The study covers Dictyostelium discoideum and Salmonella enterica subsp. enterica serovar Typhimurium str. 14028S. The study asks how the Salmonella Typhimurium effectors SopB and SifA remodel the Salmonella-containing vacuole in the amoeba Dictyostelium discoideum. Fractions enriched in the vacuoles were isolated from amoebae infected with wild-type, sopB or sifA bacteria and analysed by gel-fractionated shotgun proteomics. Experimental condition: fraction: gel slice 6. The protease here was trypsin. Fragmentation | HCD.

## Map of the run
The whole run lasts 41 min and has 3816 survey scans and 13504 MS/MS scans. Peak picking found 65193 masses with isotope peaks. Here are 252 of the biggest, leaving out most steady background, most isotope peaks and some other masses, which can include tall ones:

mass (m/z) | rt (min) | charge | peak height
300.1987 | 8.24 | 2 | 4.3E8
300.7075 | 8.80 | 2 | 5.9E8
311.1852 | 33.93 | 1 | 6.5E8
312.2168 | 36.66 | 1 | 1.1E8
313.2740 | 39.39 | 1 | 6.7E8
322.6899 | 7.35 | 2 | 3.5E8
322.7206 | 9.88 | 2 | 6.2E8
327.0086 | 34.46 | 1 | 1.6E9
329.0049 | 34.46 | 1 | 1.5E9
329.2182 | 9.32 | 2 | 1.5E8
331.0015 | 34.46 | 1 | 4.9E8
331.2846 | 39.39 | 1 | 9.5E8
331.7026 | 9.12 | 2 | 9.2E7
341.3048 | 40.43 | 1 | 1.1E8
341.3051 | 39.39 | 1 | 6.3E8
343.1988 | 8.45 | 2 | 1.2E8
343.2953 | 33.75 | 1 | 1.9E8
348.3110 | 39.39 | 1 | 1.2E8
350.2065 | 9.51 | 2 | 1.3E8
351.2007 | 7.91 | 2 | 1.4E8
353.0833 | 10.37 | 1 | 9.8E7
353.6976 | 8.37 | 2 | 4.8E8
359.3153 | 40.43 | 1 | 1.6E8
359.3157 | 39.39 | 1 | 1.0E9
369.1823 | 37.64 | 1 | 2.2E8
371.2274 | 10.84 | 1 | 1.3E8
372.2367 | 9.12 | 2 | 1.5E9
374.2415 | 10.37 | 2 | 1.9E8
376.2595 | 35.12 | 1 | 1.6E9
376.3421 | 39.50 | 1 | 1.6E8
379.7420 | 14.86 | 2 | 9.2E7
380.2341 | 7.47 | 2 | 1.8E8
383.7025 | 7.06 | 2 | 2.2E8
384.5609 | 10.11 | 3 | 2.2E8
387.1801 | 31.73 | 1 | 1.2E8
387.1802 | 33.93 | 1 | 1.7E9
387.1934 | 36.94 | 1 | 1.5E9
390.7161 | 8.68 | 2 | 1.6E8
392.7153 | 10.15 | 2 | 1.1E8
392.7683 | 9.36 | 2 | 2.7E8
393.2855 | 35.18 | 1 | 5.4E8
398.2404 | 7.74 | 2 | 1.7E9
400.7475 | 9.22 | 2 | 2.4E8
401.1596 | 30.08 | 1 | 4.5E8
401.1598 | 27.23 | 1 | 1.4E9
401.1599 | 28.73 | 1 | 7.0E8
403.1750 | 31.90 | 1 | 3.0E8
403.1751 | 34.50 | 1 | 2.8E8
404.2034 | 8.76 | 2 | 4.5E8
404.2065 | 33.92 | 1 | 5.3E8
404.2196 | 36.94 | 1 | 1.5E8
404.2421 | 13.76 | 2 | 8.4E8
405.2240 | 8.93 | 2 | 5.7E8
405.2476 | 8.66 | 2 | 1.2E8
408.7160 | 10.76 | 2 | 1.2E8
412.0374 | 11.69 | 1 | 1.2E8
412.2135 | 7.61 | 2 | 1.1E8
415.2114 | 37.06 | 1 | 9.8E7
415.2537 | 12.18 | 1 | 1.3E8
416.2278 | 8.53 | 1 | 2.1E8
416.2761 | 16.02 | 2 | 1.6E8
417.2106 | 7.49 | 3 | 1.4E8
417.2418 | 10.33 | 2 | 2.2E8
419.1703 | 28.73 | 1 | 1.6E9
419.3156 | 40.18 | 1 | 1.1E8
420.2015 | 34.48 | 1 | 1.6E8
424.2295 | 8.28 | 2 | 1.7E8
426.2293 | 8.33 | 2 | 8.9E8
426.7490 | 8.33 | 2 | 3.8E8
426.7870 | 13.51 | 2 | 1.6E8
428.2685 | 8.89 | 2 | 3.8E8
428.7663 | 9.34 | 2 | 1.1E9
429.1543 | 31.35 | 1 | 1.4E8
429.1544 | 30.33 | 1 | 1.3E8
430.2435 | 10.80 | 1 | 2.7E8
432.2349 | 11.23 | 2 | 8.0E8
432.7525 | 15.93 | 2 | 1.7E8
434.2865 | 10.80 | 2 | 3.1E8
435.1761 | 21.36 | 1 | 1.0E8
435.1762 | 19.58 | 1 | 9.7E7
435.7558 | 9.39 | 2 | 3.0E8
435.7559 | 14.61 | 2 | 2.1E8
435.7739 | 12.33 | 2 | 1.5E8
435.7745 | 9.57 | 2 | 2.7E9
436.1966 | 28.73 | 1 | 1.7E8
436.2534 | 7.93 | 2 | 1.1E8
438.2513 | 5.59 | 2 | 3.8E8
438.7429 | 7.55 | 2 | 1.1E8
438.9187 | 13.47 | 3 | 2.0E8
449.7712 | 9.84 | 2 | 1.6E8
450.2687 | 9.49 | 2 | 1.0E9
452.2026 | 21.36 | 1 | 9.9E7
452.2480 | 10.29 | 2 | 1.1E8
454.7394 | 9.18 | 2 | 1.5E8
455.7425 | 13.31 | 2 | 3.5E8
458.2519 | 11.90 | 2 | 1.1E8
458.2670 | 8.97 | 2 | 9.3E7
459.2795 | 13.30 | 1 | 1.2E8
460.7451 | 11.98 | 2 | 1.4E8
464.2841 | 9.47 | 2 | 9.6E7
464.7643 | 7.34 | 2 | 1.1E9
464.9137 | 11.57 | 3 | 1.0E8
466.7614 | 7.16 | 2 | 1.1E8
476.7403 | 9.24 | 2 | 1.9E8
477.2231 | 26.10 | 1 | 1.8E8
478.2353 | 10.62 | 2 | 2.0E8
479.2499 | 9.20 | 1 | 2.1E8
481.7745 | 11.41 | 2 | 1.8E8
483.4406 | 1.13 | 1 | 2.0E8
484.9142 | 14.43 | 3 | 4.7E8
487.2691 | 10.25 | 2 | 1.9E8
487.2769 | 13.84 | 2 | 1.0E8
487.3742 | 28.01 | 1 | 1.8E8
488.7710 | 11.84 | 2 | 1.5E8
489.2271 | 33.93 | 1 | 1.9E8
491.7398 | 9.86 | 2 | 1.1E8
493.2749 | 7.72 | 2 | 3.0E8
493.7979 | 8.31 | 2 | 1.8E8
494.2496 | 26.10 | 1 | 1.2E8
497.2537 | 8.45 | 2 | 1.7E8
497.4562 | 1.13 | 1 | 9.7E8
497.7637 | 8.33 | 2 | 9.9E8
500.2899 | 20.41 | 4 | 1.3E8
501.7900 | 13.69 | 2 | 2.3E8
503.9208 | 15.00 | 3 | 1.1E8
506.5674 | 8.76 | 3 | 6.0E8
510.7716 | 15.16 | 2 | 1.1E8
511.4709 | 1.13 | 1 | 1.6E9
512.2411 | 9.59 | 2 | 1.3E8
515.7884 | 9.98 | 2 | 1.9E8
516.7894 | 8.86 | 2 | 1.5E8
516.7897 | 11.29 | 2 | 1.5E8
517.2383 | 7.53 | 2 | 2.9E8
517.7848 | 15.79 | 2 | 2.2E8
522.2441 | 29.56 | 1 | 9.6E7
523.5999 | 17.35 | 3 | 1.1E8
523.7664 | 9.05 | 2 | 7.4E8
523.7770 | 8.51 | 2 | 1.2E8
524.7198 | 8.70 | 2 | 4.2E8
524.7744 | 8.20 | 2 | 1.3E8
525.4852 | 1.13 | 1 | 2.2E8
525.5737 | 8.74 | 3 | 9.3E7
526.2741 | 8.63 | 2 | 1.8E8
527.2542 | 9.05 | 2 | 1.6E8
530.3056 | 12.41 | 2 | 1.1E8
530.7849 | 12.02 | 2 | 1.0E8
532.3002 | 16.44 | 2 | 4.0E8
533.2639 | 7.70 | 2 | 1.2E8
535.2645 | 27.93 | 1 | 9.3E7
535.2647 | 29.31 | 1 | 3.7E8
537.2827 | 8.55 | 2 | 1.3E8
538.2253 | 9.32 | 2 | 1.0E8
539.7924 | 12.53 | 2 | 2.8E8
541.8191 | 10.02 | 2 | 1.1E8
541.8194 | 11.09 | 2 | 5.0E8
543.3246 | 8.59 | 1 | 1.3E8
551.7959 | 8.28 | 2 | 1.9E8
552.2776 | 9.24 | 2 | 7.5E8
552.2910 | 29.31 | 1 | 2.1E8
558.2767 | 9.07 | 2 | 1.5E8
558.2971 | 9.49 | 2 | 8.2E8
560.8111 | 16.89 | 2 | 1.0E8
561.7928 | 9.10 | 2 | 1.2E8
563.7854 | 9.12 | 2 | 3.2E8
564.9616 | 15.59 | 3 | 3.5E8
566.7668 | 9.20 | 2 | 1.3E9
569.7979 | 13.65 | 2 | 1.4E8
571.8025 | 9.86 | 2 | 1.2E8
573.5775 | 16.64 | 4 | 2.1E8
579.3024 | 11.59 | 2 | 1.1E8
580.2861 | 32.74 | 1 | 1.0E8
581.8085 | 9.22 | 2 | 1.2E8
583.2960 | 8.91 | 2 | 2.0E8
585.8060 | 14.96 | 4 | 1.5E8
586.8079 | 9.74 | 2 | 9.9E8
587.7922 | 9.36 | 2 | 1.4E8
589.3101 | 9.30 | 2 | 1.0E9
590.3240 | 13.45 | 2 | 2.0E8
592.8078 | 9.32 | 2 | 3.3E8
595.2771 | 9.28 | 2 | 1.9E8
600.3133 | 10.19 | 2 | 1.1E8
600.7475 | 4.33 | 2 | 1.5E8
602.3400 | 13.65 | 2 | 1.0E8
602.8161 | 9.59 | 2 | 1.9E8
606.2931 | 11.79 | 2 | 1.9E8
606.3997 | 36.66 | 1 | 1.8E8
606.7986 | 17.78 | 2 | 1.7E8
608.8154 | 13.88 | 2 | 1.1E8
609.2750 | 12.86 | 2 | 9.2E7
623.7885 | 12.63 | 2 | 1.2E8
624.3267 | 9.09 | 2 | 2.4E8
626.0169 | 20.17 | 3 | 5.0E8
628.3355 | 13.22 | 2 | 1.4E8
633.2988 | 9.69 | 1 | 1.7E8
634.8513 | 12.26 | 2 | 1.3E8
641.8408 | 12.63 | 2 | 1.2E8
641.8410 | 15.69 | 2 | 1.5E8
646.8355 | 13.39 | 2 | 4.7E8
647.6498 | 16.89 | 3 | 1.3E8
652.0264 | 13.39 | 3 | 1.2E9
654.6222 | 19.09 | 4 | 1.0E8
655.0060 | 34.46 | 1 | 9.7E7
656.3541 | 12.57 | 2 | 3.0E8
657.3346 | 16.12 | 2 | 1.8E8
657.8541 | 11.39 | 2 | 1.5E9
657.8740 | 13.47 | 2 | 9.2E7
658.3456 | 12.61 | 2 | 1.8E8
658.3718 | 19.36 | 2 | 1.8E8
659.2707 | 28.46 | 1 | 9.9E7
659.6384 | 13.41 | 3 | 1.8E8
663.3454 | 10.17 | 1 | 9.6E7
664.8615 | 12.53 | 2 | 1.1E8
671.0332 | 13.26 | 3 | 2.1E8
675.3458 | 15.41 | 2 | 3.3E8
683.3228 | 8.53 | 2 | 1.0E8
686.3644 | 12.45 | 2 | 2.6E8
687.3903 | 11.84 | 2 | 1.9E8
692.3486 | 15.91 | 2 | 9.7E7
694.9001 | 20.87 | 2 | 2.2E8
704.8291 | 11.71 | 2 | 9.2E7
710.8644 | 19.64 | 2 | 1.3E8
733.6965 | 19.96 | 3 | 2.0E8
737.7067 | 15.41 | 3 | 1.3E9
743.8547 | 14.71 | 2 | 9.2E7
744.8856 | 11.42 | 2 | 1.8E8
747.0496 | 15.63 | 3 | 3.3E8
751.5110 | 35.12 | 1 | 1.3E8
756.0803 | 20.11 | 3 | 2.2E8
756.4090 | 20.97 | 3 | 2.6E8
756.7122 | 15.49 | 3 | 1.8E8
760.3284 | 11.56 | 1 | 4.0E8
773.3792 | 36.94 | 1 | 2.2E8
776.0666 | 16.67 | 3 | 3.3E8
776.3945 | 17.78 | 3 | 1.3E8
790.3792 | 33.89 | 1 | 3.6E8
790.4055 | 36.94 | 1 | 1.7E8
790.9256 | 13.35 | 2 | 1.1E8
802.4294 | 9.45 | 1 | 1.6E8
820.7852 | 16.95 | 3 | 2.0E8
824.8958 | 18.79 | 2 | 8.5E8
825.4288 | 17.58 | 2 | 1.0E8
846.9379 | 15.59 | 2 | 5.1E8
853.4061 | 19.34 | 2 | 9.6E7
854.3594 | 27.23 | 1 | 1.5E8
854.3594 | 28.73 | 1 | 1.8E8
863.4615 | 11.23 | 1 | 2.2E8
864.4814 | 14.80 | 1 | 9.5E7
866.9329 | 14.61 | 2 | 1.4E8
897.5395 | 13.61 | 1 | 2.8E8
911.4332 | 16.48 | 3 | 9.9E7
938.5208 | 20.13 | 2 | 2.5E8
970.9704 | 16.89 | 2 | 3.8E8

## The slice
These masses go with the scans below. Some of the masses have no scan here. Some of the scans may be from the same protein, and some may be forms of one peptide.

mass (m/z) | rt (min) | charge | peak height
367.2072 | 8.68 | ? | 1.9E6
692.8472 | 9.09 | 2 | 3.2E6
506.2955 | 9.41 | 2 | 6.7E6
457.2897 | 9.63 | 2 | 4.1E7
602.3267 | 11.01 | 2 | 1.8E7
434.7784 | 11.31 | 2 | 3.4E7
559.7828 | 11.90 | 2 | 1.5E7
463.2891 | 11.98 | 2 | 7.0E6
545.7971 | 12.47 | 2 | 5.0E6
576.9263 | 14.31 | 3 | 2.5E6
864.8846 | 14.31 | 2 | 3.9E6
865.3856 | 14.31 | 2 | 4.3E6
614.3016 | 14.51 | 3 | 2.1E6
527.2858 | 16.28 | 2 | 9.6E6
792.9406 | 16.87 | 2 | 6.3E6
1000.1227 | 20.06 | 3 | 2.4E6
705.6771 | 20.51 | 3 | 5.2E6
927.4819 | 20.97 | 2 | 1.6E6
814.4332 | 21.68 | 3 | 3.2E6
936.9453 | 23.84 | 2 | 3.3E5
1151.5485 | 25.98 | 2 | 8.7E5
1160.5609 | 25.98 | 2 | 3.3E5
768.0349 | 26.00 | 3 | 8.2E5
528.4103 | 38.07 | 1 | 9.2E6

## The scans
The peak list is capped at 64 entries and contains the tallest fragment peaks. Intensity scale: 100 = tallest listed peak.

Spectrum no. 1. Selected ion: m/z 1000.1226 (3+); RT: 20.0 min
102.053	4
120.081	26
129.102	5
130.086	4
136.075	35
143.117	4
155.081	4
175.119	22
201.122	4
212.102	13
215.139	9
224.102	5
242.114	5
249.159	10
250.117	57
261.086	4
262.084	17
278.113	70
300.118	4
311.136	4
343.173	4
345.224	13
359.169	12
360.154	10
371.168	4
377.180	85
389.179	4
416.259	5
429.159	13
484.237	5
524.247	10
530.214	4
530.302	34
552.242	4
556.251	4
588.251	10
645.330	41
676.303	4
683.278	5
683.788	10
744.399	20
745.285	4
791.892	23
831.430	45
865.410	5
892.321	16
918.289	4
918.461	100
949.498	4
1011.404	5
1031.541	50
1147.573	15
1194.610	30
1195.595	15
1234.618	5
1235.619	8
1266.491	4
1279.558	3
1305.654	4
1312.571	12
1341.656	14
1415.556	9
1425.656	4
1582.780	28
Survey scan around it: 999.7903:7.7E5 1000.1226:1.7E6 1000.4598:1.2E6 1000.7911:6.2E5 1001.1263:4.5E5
Identified fragments: 175.119 is y1, 345.224 is y3, 416.259 is y4, 530.302 is y5, 645.330 is y6, 744.399 is y7, 831.430 is y8, 918.461 is y9, 1031.541 is y10, 1194.610 is y11, 1582.780 is y15, 791.892 is y15 2+, 278.113 is b2, 377.180 is b3, 261.086 is b2-NH3, 359.169 is b3-H2O, 360.154 is b3-NH3, 250.117 is a2, 155.081 is internal PG, 201.122 is internal LS, 224.102 is internal PGS-H2O, 242.114 is internal PGS, 262.084 is internal NM(ox), 300.118 is internal PSD, 311.136 is internal FY, 389.179 is internal FPGS, 429.159 is internal PSDE, 552.242 is internal PGSFY, 120.081 is imm. F, 136.075 is imm. Y
Sequences that fit:
#1 NYVPSDETTNM(ox)FPGSFYLSSVDNAGIR selected as M+1, 0.95
Protein: Hydroxymethylglutaryl-CoA synthase A (hgsA, P54872)

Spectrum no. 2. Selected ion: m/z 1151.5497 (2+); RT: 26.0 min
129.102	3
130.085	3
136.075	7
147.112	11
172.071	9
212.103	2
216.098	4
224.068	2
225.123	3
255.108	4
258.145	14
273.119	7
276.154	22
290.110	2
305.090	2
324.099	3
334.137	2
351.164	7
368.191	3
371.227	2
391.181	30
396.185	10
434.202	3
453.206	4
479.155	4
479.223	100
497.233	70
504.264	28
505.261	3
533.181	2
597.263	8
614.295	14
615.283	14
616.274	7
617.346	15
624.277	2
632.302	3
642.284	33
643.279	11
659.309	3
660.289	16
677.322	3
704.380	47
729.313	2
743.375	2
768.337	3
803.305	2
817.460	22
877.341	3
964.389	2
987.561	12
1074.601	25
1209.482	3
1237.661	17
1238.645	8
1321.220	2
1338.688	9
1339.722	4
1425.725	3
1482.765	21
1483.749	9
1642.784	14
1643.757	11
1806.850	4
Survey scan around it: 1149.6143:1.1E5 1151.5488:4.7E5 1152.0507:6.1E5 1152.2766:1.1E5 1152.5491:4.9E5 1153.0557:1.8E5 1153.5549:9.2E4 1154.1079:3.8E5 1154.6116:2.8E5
Identified fragments: 147.112 is y1, 276.154 is y2, 391.181 is y3, 504.264 is y4, 617.346 is y5, 704.380 is y6, 817.460 is y7, 987.561 is y9, 1074.601 is y10, 1237.661 is y11, 1338.688 is y12, 1425.725 is y13, 1482.765 is y14, 1642.784 is y15, 225.123 is b2, 396.185 is b4, 497.233 is b5, 660.289 is b6, 877.341 is b8, 964.389 is b9, 129.102 is y1-H2O, 130.085 is y1-NH3, 258.145 is y2-H2O, 479.223 is b5-H2O, 642.284 is b6-H2O, 643.279 is b6-NH3, 803.305 is b7-NH3, 368.191 is a4, 632.302 is a6, 172.071 is internal GN, 216.098 is internal NT, 255.108 is internal GNT-H2O, 273.119 is internal GNT, 305.090 is internal C(cam)GS, 324.099 is internal YC(cam), 371.227 is internal SGLL, 136.075 is imm. Y
Sequences that fit:
#1 (pyro)-QLGNTYC(cam)GSTYSGLLSLLDEK, 0.99
Protein: Hydroxymethylglutaryl-CoA synthase A (hgsA, P54872)

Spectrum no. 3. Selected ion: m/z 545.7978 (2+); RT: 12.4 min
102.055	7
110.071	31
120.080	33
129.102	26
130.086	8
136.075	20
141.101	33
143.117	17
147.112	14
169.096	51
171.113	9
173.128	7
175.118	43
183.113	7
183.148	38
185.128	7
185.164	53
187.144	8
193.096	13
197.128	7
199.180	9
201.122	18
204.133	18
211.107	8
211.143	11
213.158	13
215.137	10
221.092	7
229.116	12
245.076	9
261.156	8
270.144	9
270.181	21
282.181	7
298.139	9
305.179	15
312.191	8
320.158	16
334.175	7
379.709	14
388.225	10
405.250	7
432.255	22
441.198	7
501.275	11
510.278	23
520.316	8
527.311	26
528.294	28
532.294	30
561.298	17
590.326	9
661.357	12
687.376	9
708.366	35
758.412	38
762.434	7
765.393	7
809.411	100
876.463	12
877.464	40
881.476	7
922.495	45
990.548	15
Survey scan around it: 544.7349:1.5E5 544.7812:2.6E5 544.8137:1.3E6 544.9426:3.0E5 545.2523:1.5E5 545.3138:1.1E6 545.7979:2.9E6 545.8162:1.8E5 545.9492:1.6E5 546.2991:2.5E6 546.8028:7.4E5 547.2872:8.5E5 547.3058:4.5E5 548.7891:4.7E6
Identified fragments: 175.118 is y1, 432.255 is y4, 561.298 is y5, 708.366 is y6, 809.411 is y7, 922.495 is y8, 510.278 is y9 2+, 169.096 is b2, 282.181 is b3, 501.275 is y9-H2O 2+, 141.101 is a2, 312.191 is internal PIT, 102.055 is imm. E, 120.080 is imm. F
Sequences that fit:
#1 APITFESGLR, 0.99
Protein: Hydroxymethylglutaryl-CoA synthase A (hgsA, P54872)

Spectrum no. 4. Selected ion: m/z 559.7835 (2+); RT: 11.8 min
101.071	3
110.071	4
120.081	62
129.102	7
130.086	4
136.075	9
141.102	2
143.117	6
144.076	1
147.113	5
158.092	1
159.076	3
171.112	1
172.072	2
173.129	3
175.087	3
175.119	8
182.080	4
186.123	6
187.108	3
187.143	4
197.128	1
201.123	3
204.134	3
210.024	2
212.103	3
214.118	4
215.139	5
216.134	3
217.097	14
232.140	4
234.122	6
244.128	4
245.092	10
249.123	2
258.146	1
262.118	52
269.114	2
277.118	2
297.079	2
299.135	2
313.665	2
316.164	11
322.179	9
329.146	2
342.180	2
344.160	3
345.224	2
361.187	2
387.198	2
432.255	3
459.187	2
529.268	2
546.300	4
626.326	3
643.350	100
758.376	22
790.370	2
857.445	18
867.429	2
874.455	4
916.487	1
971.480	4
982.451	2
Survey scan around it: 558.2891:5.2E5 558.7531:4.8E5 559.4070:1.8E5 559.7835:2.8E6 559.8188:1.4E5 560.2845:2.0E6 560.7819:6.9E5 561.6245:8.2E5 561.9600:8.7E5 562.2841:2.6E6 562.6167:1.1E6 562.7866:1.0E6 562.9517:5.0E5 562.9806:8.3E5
Identified fragments: 175.119 is y1, 232.140 is y2, 345.224 is y3, 432.255 is y4, 546.300 is y5, 643.350 is y6, 322.179 is y6 2+, 758.376 is y7, 857.445 is y8, 971.480 is y9, 262.118 is b2, 361.187 is b3, 158.092 is y1-NH3, 529.268 is y5-NH3, 626.326 is y6-NH3, 313.665 is y6-NH3 2+, 245.092 is b2-NH3, 344.160 is b3-NH3, 459.187 is b4-NH3, 234.122 is a2, 143.117 is internal IG-CO, 171.112 is internal IG, 173.129 is internal SI-CO, 186.123 is internal NV-CO, 201.123 is internal SI, 212.103 is internal PN, 214.118 is internal NV, 258.146 is internal SIG, 299.135 is internal PNS, 329.146 is internal NVD, 120.081 is imm. F
Sequences that fit:
#1 FNVDPNSIGR, 0.99
Protein: Hydroxymethylglutaryl-CoA synthase A (hgsA, P54872)

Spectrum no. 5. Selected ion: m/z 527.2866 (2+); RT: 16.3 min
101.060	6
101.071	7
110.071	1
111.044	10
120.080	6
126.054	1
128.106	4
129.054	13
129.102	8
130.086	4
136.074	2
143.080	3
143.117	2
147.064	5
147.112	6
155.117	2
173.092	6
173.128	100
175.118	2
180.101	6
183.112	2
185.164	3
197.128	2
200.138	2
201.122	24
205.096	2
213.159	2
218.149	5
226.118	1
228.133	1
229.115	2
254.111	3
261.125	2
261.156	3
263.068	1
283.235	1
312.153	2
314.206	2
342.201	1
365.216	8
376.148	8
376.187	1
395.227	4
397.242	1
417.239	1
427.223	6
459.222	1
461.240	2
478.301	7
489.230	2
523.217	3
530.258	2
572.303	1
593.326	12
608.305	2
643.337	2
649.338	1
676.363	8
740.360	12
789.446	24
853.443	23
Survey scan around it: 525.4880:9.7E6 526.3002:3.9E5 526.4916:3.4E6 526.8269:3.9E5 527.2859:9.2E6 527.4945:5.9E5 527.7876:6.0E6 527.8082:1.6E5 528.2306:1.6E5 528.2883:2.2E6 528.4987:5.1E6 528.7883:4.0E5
Identified fragments: 147.112 is y1, 218.149 is y2, 365.216 is y3, 478.301 is y4, 593.326 is y5, 740.360 is y6, 853.443 is y7, 427.223 is y7 2+, 201.122 is b2, 314.206 is b3, 461.240 is b4, 129.102 is y1-H2O, 130.086 is y1-NH3, 200.138 is y2-H2O, 676.363 is y6-CH4SO, 789.446 is y7-CH4SO, 395.227 is y7-CH4SO 2+, 183.112 is b2-H2O, 397.242 is b4-CH4SO, 173.128 is a2, 185.164 is internal VL-CO, 213.159 is internal VL, 229.115 is internal DL, 261.125 is internal LM(ox), 261.156 is internal LF, 263.068 is internal M(ox)D, 376.187 is internal DLF, 523.217 is internal M(ox)DLF, 120.080 is imm. F
Sequences that fit:
#1 TVLM(ox)DLFAK, 0.99
Protein: Hydroxymethylglutaryl-CoA synthase A (hgsA, P54872)

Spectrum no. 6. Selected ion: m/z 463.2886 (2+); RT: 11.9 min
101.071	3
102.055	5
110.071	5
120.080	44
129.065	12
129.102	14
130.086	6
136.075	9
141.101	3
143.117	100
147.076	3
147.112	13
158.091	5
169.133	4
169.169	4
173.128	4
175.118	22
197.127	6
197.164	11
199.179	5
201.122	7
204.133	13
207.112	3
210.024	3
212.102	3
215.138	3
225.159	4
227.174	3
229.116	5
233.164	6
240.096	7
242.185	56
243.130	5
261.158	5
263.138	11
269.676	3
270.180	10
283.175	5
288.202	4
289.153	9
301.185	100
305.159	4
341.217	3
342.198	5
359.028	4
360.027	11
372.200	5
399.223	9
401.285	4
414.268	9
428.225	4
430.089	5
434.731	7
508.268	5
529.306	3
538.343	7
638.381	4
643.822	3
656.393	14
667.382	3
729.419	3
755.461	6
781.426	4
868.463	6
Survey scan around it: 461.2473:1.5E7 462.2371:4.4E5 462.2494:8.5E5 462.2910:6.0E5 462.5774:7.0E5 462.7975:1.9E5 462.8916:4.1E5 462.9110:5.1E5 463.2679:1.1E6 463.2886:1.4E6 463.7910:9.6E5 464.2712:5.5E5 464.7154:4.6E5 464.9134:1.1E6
Identified fragments: 147.112 is y1, 204.133 is y2, 301.185 is y3, 414.268 is y4, 656.393 is y6, 755.461 is y7, 270.180 is b2, 399.223 is b3, 129.102 is y1-H2O, 130.086 is y1-NH3, 283.175 is y3-H2O, 638.381 is y6-H2O, 143.117 is a1, 242.185 is a2, 199.179 is internal IL-CO, 201.122 is internal VE-CO, 227.174 is internal IL, 229.116 is internal VE, 342.198 is internal VEI, 102.055 is imm. E
Sequences that fit:
#1 (cam)-IVEILPGK, 0.65
#2 (cam)-IEVILPGK, 0.10

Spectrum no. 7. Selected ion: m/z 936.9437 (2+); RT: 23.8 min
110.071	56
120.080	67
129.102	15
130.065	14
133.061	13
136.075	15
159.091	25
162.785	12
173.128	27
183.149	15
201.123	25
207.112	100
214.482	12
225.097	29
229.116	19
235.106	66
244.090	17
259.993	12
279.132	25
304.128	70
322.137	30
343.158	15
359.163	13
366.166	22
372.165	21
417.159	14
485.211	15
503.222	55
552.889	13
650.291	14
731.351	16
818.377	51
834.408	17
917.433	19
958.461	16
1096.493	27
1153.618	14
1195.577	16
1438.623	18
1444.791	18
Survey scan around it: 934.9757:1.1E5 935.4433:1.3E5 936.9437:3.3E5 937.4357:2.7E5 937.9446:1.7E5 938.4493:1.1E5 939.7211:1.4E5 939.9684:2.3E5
Identified fragments: 279.132 is y2, 366.166 is y3, 503.222 is y4, 650.291 is y5, 834.408 is y7, 1096.493 is y9, 1195.577 is y10, 235.106 is b2, 322.137 is b3, 485.211 is y4-H2O, 304.128 is b3-H2O, 207.112 is a2, 173.128 is internal SL-CO, 201.123 is internal SL, 225.097 is internal HS, 229.116 is internal LD, 244.090 is internal DQ, 343.158 is internal DQV, 372.165 is internal FHS, 110.071 is imm. H, 120.080 is imm. F, 136.075 is imm. Y
Sequences that fit:
#1 SFSLDQVDFALFHSPY, 0.99
Protein: Hydroxymethylglutaryl-CoA synthase A (hgsA, P54872)

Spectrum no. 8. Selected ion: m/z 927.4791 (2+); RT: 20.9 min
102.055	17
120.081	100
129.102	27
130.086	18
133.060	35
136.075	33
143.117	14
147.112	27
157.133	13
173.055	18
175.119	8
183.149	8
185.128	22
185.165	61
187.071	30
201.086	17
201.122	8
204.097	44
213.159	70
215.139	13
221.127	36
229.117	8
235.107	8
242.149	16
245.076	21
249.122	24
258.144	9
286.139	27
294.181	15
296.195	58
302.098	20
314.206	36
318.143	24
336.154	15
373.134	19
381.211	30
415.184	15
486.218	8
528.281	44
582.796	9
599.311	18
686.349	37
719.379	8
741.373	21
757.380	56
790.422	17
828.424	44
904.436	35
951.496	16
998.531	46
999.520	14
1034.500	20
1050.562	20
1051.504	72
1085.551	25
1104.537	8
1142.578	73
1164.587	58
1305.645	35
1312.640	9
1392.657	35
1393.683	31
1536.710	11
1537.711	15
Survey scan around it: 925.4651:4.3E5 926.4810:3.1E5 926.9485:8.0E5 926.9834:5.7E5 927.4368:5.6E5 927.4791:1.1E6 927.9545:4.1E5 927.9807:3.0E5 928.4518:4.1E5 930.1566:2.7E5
Identified fragments: 147.112 is y1, 294.181 is y2, 381.211 is y3, 528.281 is y4, 599.311 is y5, 686.349 is y6, 757.380 is y7, 828.424 is y8, 998.531 is y10, 1085.551 is y11, 1142.578 is y12, 1305.645 is y13, 1392.657 is y14, 213.159 is b2, 314.206 is b3, 129.102 is y1-H2O, 130.086 is y1-NH3, 296.195 is b3-H2O, 185.165 is a2, 157.133 is internal LA-CO, 185.128 is internal LA, 215.139 is internal LT, 221.127 is internal TF-CO, 235.107 is internal FS, 242.149 is internal GLA, 249.122 is internal TF, 258.144 is internal SGL, 318.143 is internal TFS-H2O, 336.154 is internal TFS, 120.081 is imm. F, 136.075 is imm. Y
Sequences that fit:
#1 VLTFSYGSGLAASAFSFK selected as M+1, 0.99
Protein: Hydroxymethylglutaryl-CoA synthase A (hgsA, P54872)

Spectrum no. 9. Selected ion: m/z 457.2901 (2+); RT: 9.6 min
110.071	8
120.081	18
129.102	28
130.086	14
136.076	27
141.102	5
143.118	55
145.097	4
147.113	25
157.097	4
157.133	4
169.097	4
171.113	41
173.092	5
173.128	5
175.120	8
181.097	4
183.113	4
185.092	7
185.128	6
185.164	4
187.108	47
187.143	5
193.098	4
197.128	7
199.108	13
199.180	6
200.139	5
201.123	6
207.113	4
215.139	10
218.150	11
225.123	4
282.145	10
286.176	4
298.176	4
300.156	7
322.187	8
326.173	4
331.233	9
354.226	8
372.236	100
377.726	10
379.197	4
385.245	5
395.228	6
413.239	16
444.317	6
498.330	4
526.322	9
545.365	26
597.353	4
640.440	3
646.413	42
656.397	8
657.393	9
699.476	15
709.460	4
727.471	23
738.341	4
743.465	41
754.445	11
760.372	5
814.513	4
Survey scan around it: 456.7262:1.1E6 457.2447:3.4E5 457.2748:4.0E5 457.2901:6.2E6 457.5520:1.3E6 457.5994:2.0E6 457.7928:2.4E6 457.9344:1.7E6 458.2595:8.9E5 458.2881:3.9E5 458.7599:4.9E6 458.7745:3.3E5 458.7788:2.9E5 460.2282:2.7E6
Identified fragments: 147.113 is y1, 218.150 is y2, 331.233 is y3, 444.317 is y4, 545.365 is y5, 646.413 is y6, 743.465 is y7, 372.236 is y7 2+, 171.113 is b2, 129.102 is y1-H2O, 130.086 is y1-NH3, 200.139 is y2-H2O, 201.123 is y2-NH3, 143.118 is a2, 141.102 is internal AP-CO, 157.133 is internal LA-CO, 169.097 is internal AP, 181.097 is internal PT-H2O, 185.128 is internal LA, 187.143 is internal TL-CO, 197.128 is internal TL-H2O, 199.108 is internal PT, 215.139 is internal TL, 282.145 is internal PTT-H2O, 300.156 is internal PTT, 413.239 is internal PTTL, 526.322 is internal PTTLL
Sequences that fit:
#1 VAPTTLLAK, 0.99
Protein: Hydroxymethylglutaryl-CoA synthase A (hgsA, P54872)

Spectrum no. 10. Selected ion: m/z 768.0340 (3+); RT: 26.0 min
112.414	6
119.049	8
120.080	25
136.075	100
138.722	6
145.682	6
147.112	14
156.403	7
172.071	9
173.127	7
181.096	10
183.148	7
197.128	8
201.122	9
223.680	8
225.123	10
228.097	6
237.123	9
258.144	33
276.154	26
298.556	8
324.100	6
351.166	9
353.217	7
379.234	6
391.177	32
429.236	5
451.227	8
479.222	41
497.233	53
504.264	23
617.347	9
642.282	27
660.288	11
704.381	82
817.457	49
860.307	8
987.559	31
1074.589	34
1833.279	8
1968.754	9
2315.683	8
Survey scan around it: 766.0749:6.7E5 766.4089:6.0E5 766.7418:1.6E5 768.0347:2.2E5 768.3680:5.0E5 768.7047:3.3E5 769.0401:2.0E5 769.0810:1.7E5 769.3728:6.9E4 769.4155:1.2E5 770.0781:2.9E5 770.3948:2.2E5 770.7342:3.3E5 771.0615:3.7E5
The same neutral mass as scan 2, in a different charge state and at about the same time. The peaks in common include scan 2's y2, y3, y4, y5, y6, y7, y9 and y10.
Identified fragments: 147.112 is y1, 276.154 is y2, 391.177 is y3, 504.264 is y4, 617.347 is y5, 704.381 is y6, 817.457 is y7, 987.559 is y9, 1074.589 is y10, 225.123 is b2, 497.233 is b5, 660.288 is b6, 258.144 is y2-H2O, 479.222 is b5-H2O, 642.282 is b6-H2O, 860.307 is b8-NH3, 197.128 is a2, 172.071 is internal GN, 173.127 is internal LS-CO, 201.122 is internal LS, 324.100 is internal YC(cam), 136.075 is imm. Y
Sequences that fit:
#1 (pyro)-QLGNTYC(cam)GSTYSGLLSLLDEK, 0.99
Protein: Hydroxymethylglutaryl-CoA synthase A (hgsA, P54872)

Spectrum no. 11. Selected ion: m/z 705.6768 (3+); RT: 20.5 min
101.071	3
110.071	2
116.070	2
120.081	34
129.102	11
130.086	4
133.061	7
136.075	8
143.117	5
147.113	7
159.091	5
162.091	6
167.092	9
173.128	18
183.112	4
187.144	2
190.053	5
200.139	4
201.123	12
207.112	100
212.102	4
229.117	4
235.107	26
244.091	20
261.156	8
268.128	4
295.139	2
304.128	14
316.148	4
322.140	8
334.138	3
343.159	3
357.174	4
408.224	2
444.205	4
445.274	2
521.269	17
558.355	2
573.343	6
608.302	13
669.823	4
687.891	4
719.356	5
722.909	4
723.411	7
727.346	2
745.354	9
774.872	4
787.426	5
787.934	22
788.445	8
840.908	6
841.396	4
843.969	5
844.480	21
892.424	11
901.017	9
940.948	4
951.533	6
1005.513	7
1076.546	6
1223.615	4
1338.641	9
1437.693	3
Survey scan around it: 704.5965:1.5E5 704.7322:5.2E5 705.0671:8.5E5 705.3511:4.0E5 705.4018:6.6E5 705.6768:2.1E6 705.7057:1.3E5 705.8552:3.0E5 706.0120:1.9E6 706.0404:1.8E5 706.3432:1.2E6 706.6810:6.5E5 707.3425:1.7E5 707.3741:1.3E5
Compared with scan 7, this peptide measures about 242.14 Da heavier. Recurring here: scan 7's b2 and b3. Shifted by that mass: that scan's y2 to 521.269 (y4 here), y3 to 608.302 (y5 here), y4 to 745.354 (y6 here), y5 to 892.424 (y7 here), y7 to 1076.546 (y9 here).
Identified fragments: 147.113 is y1, 261.156 is y2, 521.269 is y4, 608.302 is y5, 745.354 is y6, 892.424 is y7, 1005.513 is y8, 1076.546 is y9, 1338.641 is y11, 669.823 is y11 2+, 1437.693 is y12, 719.356 is y12 2+, 840.908 is y14 2+, 940.948 is y16 2+, 235.107 is b2, 322.140 is b3, 129.102 is y1-H2O, 130.086 is y1-NH3, 727.346 is y6-H2O, 774.872 is y13-NH3 2+, 304.128 is b3-H2O, 207.112 is a2, 173.128 is internal SL-CO, 183.112 is internal SL-H2O, 201.123 is internal SL, 229.117 is internal LD, 244.091 is internal DQ, 316.148 is internal SLD, 334.138 is internal DFA, 343.159 is internal DQV, 357.174 is internal LDQ, 444.205 is internal SLDQ, 101.071 is imm. Q, 110.071 is imm. H, 120.081 is imm. F, 136.075 is imm. Y
Sequences that fit:
#1 SFSLDQVDFALFHSPYNK, 0.99
Protein: Hydroxymethylglutaryl-CoA synthase A (hgsA, P54872)

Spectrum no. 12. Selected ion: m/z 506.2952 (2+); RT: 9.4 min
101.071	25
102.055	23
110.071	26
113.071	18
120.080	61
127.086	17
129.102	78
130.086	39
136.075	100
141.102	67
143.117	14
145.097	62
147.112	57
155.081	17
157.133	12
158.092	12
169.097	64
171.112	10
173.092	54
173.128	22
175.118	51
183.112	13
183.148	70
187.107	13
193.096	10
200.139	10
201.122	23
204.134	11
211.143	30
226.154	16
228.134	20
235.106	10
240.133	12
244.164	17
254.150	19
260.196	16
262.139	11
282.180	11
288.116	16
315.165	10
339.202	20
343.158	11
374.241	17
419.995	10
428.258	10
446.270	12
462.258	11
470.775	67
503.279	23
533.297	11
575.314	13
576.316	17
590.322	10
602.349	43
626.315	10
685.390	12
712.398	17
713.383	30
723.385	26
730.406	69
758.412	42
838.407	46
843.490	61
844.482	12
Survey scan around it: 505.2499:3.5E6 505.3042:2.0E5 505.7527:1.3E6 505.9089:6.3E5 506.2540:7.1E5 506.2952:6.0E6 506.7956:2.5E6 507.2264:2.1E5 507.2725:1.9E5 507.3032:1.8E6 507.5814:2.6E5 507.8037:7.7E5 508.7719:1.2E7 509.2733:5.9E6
Identified fragments: 147.112 is y1, 260.196 is y2, 374.241 is y3, 503.279 is y4, 602.349 is y5, 730.406 is y6, 843.490 is y7, 470.775 is y8 2+, 169.097 is b2, 282.180 is b3, 129.102 is y1-H2O, 130.086 is y1-NH3, 712.398 is y6-H2O, 713.383 is y6-NH3, 462.258 is y8-NH3 2+, 141.102 is a2, 339.202 is internal PIQ, 343.158 is internal VEN, 101.071 is imm. Q, 102.055 is imm. E
Sequences that fit:
#1 APIQVENLK, 0.99
Protein: Probable nucleosome assembly protein (nap1, Q55ED1)

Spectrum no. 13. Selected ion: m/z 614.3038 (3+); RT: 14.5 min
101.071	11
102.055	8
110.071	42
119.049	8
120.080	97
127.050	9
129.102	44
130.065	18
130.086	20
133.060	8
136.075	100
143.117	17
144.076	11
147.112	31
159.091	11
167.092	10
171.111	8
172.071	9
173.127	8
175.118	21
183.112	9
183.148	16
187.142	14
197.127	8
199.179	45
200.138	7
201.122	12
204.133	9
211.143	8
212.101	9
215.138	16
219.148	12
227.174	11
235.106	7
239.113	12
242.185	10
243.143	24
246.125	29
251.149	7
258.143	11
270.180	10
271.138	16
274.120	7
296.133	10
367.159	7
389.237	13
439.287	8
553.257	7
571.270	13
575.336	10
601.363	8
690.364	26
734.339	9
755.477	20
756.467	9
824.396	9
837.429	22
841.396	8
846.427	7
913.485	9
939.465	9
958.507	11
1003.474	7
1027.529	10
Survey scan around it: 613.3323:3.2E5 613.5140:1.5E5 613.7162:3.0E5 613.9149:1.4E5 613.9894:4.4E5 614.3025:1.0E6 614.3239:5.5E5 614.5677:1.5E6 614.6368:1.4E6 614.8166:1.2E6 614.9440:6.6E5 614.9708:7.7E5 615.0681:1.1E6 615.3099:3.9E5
Identified fragments: 147.112 is y1, 389.237 is y3, 575.336 is y5, 690.364 is y6, 837.429 is y7, 172.071 is b1, 271.138 is b2, 841.396 is b7, 129.102 is y1-H2O, 130.086 is y1-NH3, 258.143 is y2-H2O, 144.076 is a1, 243.143 is a2, 102.055 is imm. E, 120.080 is imm. F, 136.075 is imm. Y
Sequences that fit:
#1 (cam)-NVKPEDTYFDSVLEK, 0.85
Protein: Hydroxymethylglutaryl-CoA synthase A (hgsA, P54872)

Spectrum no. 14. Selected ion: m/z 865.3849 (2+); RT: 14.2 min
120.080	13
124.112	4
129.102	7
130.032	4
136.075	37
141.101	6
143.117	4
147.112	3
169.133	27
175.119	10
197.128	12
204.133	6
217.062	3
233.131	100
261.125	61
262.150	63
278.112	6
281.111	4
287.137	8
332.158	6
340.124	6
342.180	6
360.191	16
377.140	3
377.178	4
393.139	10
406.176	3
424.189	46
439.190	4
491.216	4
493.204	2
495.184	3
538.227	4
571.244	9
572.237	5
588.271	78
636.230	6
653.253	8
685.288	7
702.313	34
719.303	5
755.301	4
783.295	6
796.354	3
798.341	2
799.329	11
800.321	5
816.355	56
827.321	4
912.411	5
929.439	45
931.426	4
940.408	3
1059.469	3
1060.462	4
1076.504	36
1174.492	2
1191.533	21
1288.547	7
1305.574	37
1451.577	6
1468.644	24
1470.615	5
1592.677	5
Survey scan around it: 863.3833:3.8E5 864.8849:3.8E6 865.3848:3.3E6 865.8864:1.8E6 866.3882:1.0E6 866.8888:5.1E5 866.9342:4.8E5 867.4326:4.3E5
Identified fragments: 175.119 is y1, 262.150 is y2, 377.178 is y3, 491.216 is y4, 588.271 is y5, 702.313 is y6, 816.355 is y7, 929.439 is y8, 1076.504 is y9, 1191.533 is y10, 1305.574 is y11, 1468.644 is y12, 261.125 is b2, 424.189 is b3, 538.227 is b4, 653.253 is b5, 800.321 is b6, 571.244 is y5-NH3, 685.288 is y6-NH3, 798.341 is y7-H2O, 799.329 is y7-NH3, 912.411 is y8-NH3, 1059.469 is y9-NH3, 1174.492 is y10-NH3, 1288.547 is y11-NH3, 197.128 is b2-CH4SO, 360.191 is b3-CH4SO, 406.176 is b3-H2O, 636.230 is b5-NH3, 783.295 is b6-NH3, 233.131 is a2, 278.112 is internal YN, 393.139 is internal YND, 120.080 is imm. F, 136.075 is imm. Y
Sequences that fit:
#1 M(ox)LYNDFLNNPNDSR selected as M+1, 0.99
Protein: Hydroxymethylglutaryl-CoA synthase A (hgsA, P54872)

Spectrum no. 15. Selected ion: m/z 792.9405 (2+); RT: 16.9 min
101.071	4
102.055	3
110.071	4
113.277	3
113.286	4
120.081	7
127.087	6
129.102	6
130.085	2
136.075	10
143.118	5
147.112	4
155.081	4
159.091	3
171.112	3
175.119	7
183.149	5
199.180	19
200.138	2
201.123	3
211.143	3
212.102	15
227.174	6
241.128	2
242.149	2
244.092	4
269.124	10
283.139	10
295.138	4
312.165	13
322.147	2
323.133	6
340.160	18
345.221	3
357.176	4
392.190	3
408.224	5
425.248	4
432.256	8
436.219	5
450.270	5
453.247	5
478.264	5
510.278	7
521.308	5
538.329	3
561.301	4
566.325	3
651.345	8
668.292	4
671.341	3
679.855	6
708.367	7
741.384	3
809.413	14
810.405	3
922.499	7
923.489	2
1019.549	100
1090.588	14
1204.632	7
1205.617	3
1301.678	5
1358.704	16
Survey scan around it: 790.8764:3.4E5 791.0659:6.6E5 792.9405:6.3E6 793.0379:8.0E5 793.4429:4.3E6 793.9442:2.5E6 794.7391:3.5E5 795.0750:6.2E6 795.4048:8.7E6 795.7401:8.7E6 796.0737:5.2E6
Compared with scan 3, the neutral mass is about 494.29 Da heavier. Recurring here: scan 3's y1, y4, y5, y6, y7, y8 and y9 2+.
Identified fragments: 175.119 is y1, 345.221 is y3, 432.256 is y4, 561.301 is y5, 708.367 is y6, 809.413 is y7, 922.499 is y8, 1019.549 is y9, 510.278 is y9 2+, 1090.588 is y10, 1204.632 is y11, 1301.678 is y12, 651.345 is y12 2+, 1358.704 is y13, 679.855 is y13 2+, 227.174 is b2, 566.325 is b6, 671.341 is y13-NH3 2+, 478.264 is b5-NH3, 199.180 is a2, 127.087 is internal GP-CO, 143.118 is internal IG-CO, 155.081 is internal GP, 171.112 is internal IG, 183.149 is internal PI-CO, 211.143 is internal PI, 212.102 is internal PN, 269.124 is internal GPN, 283.139 is internal PNA, 340.160 is internal GPNA, 102.055 is imm. E, 120.081 is imm. F
Sequences that fit:
#1 LIGPNAPITFESGLR, 0.99
Protein: Hydroxymethylglutaryl-CoA synthase A (hgsA, P54872)

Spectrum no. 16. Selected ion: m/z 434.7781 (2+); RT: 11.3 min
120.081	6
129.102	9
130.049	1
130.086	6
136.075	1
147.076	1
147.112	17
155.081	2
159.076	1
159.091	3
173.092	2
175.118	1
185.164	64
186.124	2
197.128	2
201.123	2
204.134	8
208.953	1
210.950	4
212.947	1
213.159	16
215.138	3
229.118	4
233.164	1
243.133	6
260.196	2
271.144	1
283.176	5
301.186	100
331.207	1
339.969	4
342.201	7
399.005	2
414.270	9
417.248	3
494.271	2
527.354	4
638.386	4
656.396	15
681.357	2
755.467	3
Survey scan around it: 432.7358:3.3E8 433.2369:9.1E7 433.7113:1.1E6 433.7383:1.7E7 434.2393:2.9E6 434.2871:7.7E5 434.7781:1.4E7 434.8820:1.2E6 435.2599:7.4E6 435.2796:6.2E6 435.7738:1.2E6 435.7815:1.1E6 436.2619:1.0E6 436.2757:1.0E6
Identified fragments: 147.112 is y1, 204.134 is y2, 301.186 is y3, 414.270 is y4, 527.354 is y5, 755.467 is y7, 243.133 is b2, 342.201 is b3, 129.102 is y1-H2O, 130.086 is y1-NH3, 186.124 is y2-H2O, 283.176 is y3-H2O, 215.138 is a2, 155.081 is internal PG, 185.164 is internal VI-CO, 201.123 is internal EV-CO, 213.159 is internal VI, 229.118 is internal EV
Sequences that fit:
#1 IEVILPGK, 0.99
Protein: MFS transporter (F0D14_03100, A0A3R0CE99, Salmonella enterica)

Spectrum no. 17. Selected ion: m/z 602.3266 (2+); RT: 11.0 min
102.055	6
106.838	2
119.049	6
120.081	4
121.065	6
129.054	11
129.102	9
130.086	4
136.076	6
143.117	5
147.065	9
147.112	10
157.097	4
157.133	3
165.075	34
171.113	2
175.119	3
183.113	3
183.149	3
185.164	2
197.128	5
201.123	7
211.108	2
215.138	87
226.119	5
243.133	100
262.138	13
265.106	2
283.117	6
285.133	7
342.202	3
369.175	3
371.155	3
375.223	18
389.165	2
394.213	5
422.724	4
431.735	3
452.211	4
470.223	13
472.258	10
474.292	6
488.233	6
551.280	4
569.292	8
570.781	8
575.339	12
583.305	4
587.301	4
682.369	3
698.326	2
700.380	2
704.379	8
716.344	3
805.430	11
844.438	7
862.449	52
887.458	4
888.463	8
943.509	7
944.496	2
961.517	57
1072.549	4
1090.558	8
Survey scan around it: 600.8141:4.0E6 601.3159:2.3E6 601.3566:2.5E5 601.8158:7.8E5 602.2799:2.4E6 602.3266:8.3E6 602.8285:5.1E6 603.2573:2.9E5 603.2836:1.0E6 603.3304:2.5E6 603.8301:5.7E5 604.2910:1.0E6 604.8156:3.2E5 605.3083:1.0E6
Identified fragments: 147.112 is y1, 262.138 is y2, 375.223 is y3, 474.292 is y4, 575.339 is y5, 704.379 is y6, 805.430 is y7, 862.449 is y8, 961.517 is y9, 1090.558 is y10, 243.133 is b2, 342.202 is b3, 129.102 is y1-H2O, 130.086 is y1-NH3, 394.213 is y7-H2O 2+, 844.438 is y8-H2O, 422.724 is y8-H2O 2+, 943.509 is y9-H2O, 944.496 is y9-NH3, 472.258 is y9-H2O 2+, 1072.549 is y10-H2O, 215.138 is a2, 157.097 is internal VG, 183.113 is internal TV-H2O, 201.123 is internal TV, 389.165 is internal GTET, 102.055 is imm. E
Sequences that fit:
#1 LEVGTETVIDK, 0.99
Protein: Hydroxymethylglutaryl-CoA synthase A (hgsA, P54872)

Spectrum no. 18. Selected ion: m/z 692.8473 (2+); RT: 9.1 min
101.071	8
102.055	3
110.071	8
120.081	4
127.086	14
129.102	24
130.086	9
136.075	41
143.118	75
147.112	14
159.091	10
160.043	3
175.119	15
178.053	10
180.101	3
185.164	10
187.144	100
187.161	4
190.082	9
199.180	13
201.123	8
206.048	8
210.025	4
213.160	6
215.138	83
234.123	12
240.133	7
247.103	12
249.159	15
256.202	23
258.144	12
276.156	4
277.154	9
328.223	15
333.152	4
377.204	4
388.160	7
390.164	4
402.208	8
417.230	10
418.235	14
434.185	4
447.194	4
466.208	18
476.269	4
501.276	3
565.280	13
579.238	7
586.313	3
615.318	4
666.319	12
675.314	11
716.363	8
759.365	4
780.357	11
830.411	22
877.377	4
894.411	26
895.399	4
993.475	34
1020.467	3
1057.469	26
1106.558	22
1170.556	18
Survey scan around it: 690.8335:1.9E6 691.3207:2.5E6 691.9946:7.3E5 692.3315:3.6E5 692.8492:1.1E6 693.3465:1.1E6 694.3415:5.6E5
Identified fragments: 175.119 is y1, 466.208 is y4, 565.280 is y5, 666.319 is y6, 780.357 is y7, 894.411 is y8, 1057.469 is y9, 1170.556 is y10, 215.138 is b2, 328.223 is b3, 402.208 is y4-CH4SO, 501.276 is y5-CH4SO, 716.363 is y7-CH4SO, 830.411 is y8-CH4SO, 877.377 is y8-NH3, 993.475 is y9-CH4SO, 1106.558 is y10-CH4SO, 187.144 is a2, 201.123 is internal TV, 240.133 is internal TVG-H2O, 249.159 is internal IY-CO, 258.144 is internal TVG, 277.154 is internal IY, 136.075 is imm. Y
Sequences that fit:
#1 TIIYNNTVGSM(ox)R, 0.99
Protein: Guanine nucleotide-binding protein alpha-1 subunit (gpaA, P16894)

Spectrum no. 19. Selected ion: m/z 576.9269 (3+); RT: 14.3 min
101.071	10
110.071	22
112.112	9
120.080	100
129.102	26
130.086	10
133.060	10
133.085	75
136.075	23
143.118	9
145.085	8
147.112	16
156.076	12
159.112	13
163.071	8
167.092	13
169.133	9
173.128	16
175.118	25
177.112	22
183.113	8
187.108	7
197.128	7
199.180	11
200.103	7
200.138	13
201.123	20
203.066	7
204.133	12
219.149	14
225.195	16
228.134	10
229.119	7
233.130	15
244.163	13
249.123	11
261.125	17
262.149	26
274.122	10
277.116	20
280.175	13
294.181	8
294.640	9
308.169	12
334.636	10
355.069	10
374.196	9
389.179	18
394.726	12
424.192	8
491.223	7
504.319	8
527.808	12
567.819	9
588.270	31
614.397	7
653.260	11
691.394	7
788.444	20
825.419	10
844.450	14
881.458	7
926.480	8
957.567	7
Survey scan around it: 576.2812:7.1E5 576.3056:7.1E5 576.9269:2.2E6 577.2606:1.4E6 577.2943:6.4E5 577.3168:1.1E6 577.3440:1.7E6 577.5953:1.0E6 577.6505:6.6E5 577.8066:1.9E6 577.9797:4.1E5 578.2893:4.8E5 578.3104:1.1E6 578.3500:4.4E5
Identified fragments: 175.118 is y1, 262.149 is y2, 491.223 is y4, 588.270 is y5, 294.640 is y5 2+, 261.125 is b2, 424.192 is b3, 653.260 is b5, 197.128 is b2-CH4SO, 233.130 is a2, 120.080 is imm. F, 136.075 is imm. Y
Sequences that fit:
#1 M(ox)LYNDFLNNPNDSR, 0.85
Protein: Hydroxymethylglutaryl-CoA synthase A (hgsA, P54872)

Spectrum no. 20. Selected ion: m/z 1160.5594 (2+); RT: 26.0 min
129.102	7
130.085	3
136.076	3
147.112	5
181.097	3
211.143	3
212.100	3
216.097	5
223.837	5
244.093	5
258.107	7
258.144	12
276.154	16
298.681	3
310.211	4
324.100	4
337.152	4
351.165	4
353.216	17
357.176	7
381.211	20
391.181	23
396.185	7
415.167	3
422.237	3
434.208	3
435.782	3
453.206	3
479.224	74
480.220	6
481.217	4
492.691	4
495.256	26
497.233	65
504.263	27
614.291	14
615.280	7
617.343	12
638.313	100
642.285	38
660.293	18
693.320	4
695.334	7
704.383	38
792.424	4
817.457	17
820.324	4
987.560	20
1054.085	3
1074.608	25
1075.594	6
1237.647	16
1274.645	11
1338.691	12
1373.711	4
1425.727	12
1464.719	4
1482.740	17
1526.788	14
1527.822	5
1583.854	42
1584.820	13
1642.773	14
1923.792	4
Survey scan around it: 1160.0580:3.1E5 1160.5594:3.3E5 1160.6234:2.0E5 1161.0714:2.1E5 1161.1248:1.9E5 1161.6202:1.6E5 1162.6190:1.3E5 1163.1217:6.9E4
Identified fragments: 147.112 is y1, 276.154 is y2, 391.181 is y3, 504.263 is y4, 617.343 is y5, 704.383 is y6, 817.457 is y7, 987.560 is y9, 1074.608 is y10, 1237.647 is y11, 1338.691 is y12, 1425.727 is y13, 1482.740 is y14, 1642.773 is y15, 129.102 is y1-H2O, 130.085 is y1-NH3, 258.144 is y2-H2O, 1464.719 is y14-H2O, 396.185 is b4-NH3, 497.233 is b5-NH3, 660.293 is b6-NH3, 820.324 is b7-NH3, 216.097 is internal NT, 324.100 is internal YC(cam), 136.076 is imm. Y
Sequences that fit:
#1 QLGNTYC(cam)GSTYSGLLSLLDEK selected as M+1, 0.60
#2 Q(deam)LGNTYC(cam)GSTYSGLLSLLDEK, 0.30
#3 QLGN(deam)TYC(cam)GSTYSGLLSLLDEK, 0.10
Protein: Hydroxymethylglutaryl-CoA synthase A (hgsA, P54872)

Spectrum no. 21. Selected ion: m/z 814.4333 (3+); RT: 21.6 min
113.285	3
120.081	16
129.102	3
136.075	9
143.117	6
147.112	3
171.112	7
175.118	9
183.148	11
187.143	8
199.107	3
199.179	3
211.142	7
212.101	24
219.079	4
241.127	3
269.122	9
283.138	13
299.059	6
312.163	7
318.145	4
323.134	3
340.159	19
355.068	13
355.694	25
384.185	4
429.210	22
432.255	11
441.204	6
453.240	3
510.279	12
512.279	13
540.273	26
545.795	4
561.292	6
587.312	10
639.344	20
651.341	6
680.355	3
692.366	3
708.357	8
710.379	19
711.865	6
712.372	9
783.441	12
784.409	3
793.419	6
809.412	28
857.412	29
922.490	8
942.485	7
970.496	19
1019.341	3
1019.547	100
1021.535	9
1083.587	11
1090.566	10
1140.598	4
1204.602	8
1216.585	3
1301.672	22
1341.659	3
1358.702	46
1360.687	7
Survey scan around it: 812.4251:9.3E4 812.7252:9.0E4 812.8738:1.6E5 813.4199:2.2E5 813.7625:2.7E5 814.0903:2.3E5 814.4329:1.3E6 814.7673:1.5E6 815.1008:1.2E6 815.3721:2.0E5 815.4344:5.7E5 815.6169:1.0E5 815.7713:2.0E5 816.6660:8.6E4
Compared with scan 15, this peptide measures about 856.41 Da heavier. Recurring here: that scan's y7, y8, y9, y9 2+, y10, y12, y12 2+ and y13. Moved by the same mass: scan 15's b2 to 1083.587 (b12 here).
Identified fragments: 175.118 is y1, 432.255 is y4, 561.292 is y5, 708.357 is y6, 809.412 is y7, 922.490 is y8, 1019.547 is y9, 510.279 is y9 2+, 1090.566 is y10, 545.795 is y10 2+, 1204.602 is y11, 1301.672 is y12, 651.341 is y12 2+, 1358.702 is y13, 199.107 is b2, 384.185 is b5, 441.204 is b6, 540.273 is b7, 639.344 is b8, 710.379 is b9, 857.412 is b10, 970.496 is b11, 1083.587 is b12, 1140.598 is b13, 453.240 is y8-NH3 2+, 1341.659 is y13-NH3, 784.409 is y15-NH3 2+, 942.485 is y18-H2O 2+, 692.366 is b9-H2O, 793.419 is b10-CH4SO, 171.112 is a2, 512.279 is a7, 183.148 is internal PI-CO, 211.142 is internal PI, 212.101 is internal PN, 219.079 is internal AM(ox), 269.122 is internal GPN, 283.138 is internal PNA, 318.145 is internal VAM(ox), 340.159 is internal GPNA, 120.081 is imm. F
Sequences that fit:
#1 PTGGAGVVAM(ox)LIGPNAPITFESGLR, 0.99
Protein: Hydroxymethylglutaryl-CoA synthase A (hgsA, P54872)

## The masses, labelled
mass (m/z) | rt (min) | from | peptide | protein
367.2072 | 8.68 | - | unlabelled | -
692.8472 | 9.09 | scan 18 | TIIYNNTVGSM(ox)R | gpaA
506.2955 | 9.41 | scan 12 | APIQVENLK | nap1
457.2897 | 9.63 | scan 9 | VAPTTLLAK | hgsA
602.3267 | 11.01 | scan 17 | LEVGTETVIDK | hgsA
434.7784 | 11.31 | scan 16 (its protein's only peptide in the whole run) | IEVILPGK | MFS transporter (A0A3R0CE99) (rests on one peptide)
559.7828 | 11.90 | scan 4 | FNVDPNSIGR | hgsA
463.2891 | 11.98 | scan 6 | (cam)-IVEILPGK (uncertain) | -
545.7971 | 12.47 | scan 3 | APITFESGLR | hgsA
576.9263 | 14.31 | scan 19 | M(ox)LYNDFLNNPNDSR | hgsA
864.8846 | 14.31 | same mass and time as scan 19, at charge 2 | M(ox)LYNDFLNNPNDSR | hgsA
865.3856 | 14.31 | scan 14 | M(ox)LYNDFLNNPNDSR selected as M+1 | hgsA
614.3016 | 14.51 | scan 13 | (cam)-NVKPEDTYFDSVLEK | hgsA
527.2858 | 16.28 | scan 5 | TVLM(ox)DLFAK | hgsA
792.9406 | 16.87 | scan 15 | LIGPNAPITFESGLR | hgsA
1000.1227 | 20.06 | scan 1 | NYVPSDETTNM(ox)FPGSFYLSSVDNAGIR selected as M+1 | hgsA
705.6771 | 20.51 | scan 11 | SFSLDQVDFALFHSPYNK | hgsA
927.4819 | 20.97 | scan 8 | VLTFSYGSGLAASAFSFK selected as M+1 | hgsA
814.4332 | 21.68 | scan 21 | PTGGAGVVAM(ox)LIGPNAPITFESGLR | hgsA
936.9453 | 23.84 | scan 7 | SFSLDQVDFALFHSPY | hgsA
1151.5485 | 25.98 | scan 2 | (pyro)-QLGNTYC(cam)GSTYSGLLSLLDEK | hgsA
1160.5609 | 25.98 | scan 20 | QLGNTYC(cam)GSTYSGLLSLLDEK selected as M+1 (uncertain) | hgsA
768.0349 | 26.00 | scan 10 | (pyro)-QLGNTYC(cam)GSTYSGLLSLLDEK | hgsA
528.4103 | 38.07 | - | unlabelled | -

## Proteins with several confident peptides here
- Scans 1, 2, 3, 4, 5, 7, 8, 9, 10, 11, 13, 14, 15, 17, 19, 20 and 21: 14 peptides of Hydroxymethylglutaryl-CoA synthase A (hgsA, P54872). These scans cover residues 70-90, 96-104, 160-184, 237-254, 263-276, 285-299, 313-342, 351-368 and 412-438 of its 482 residues.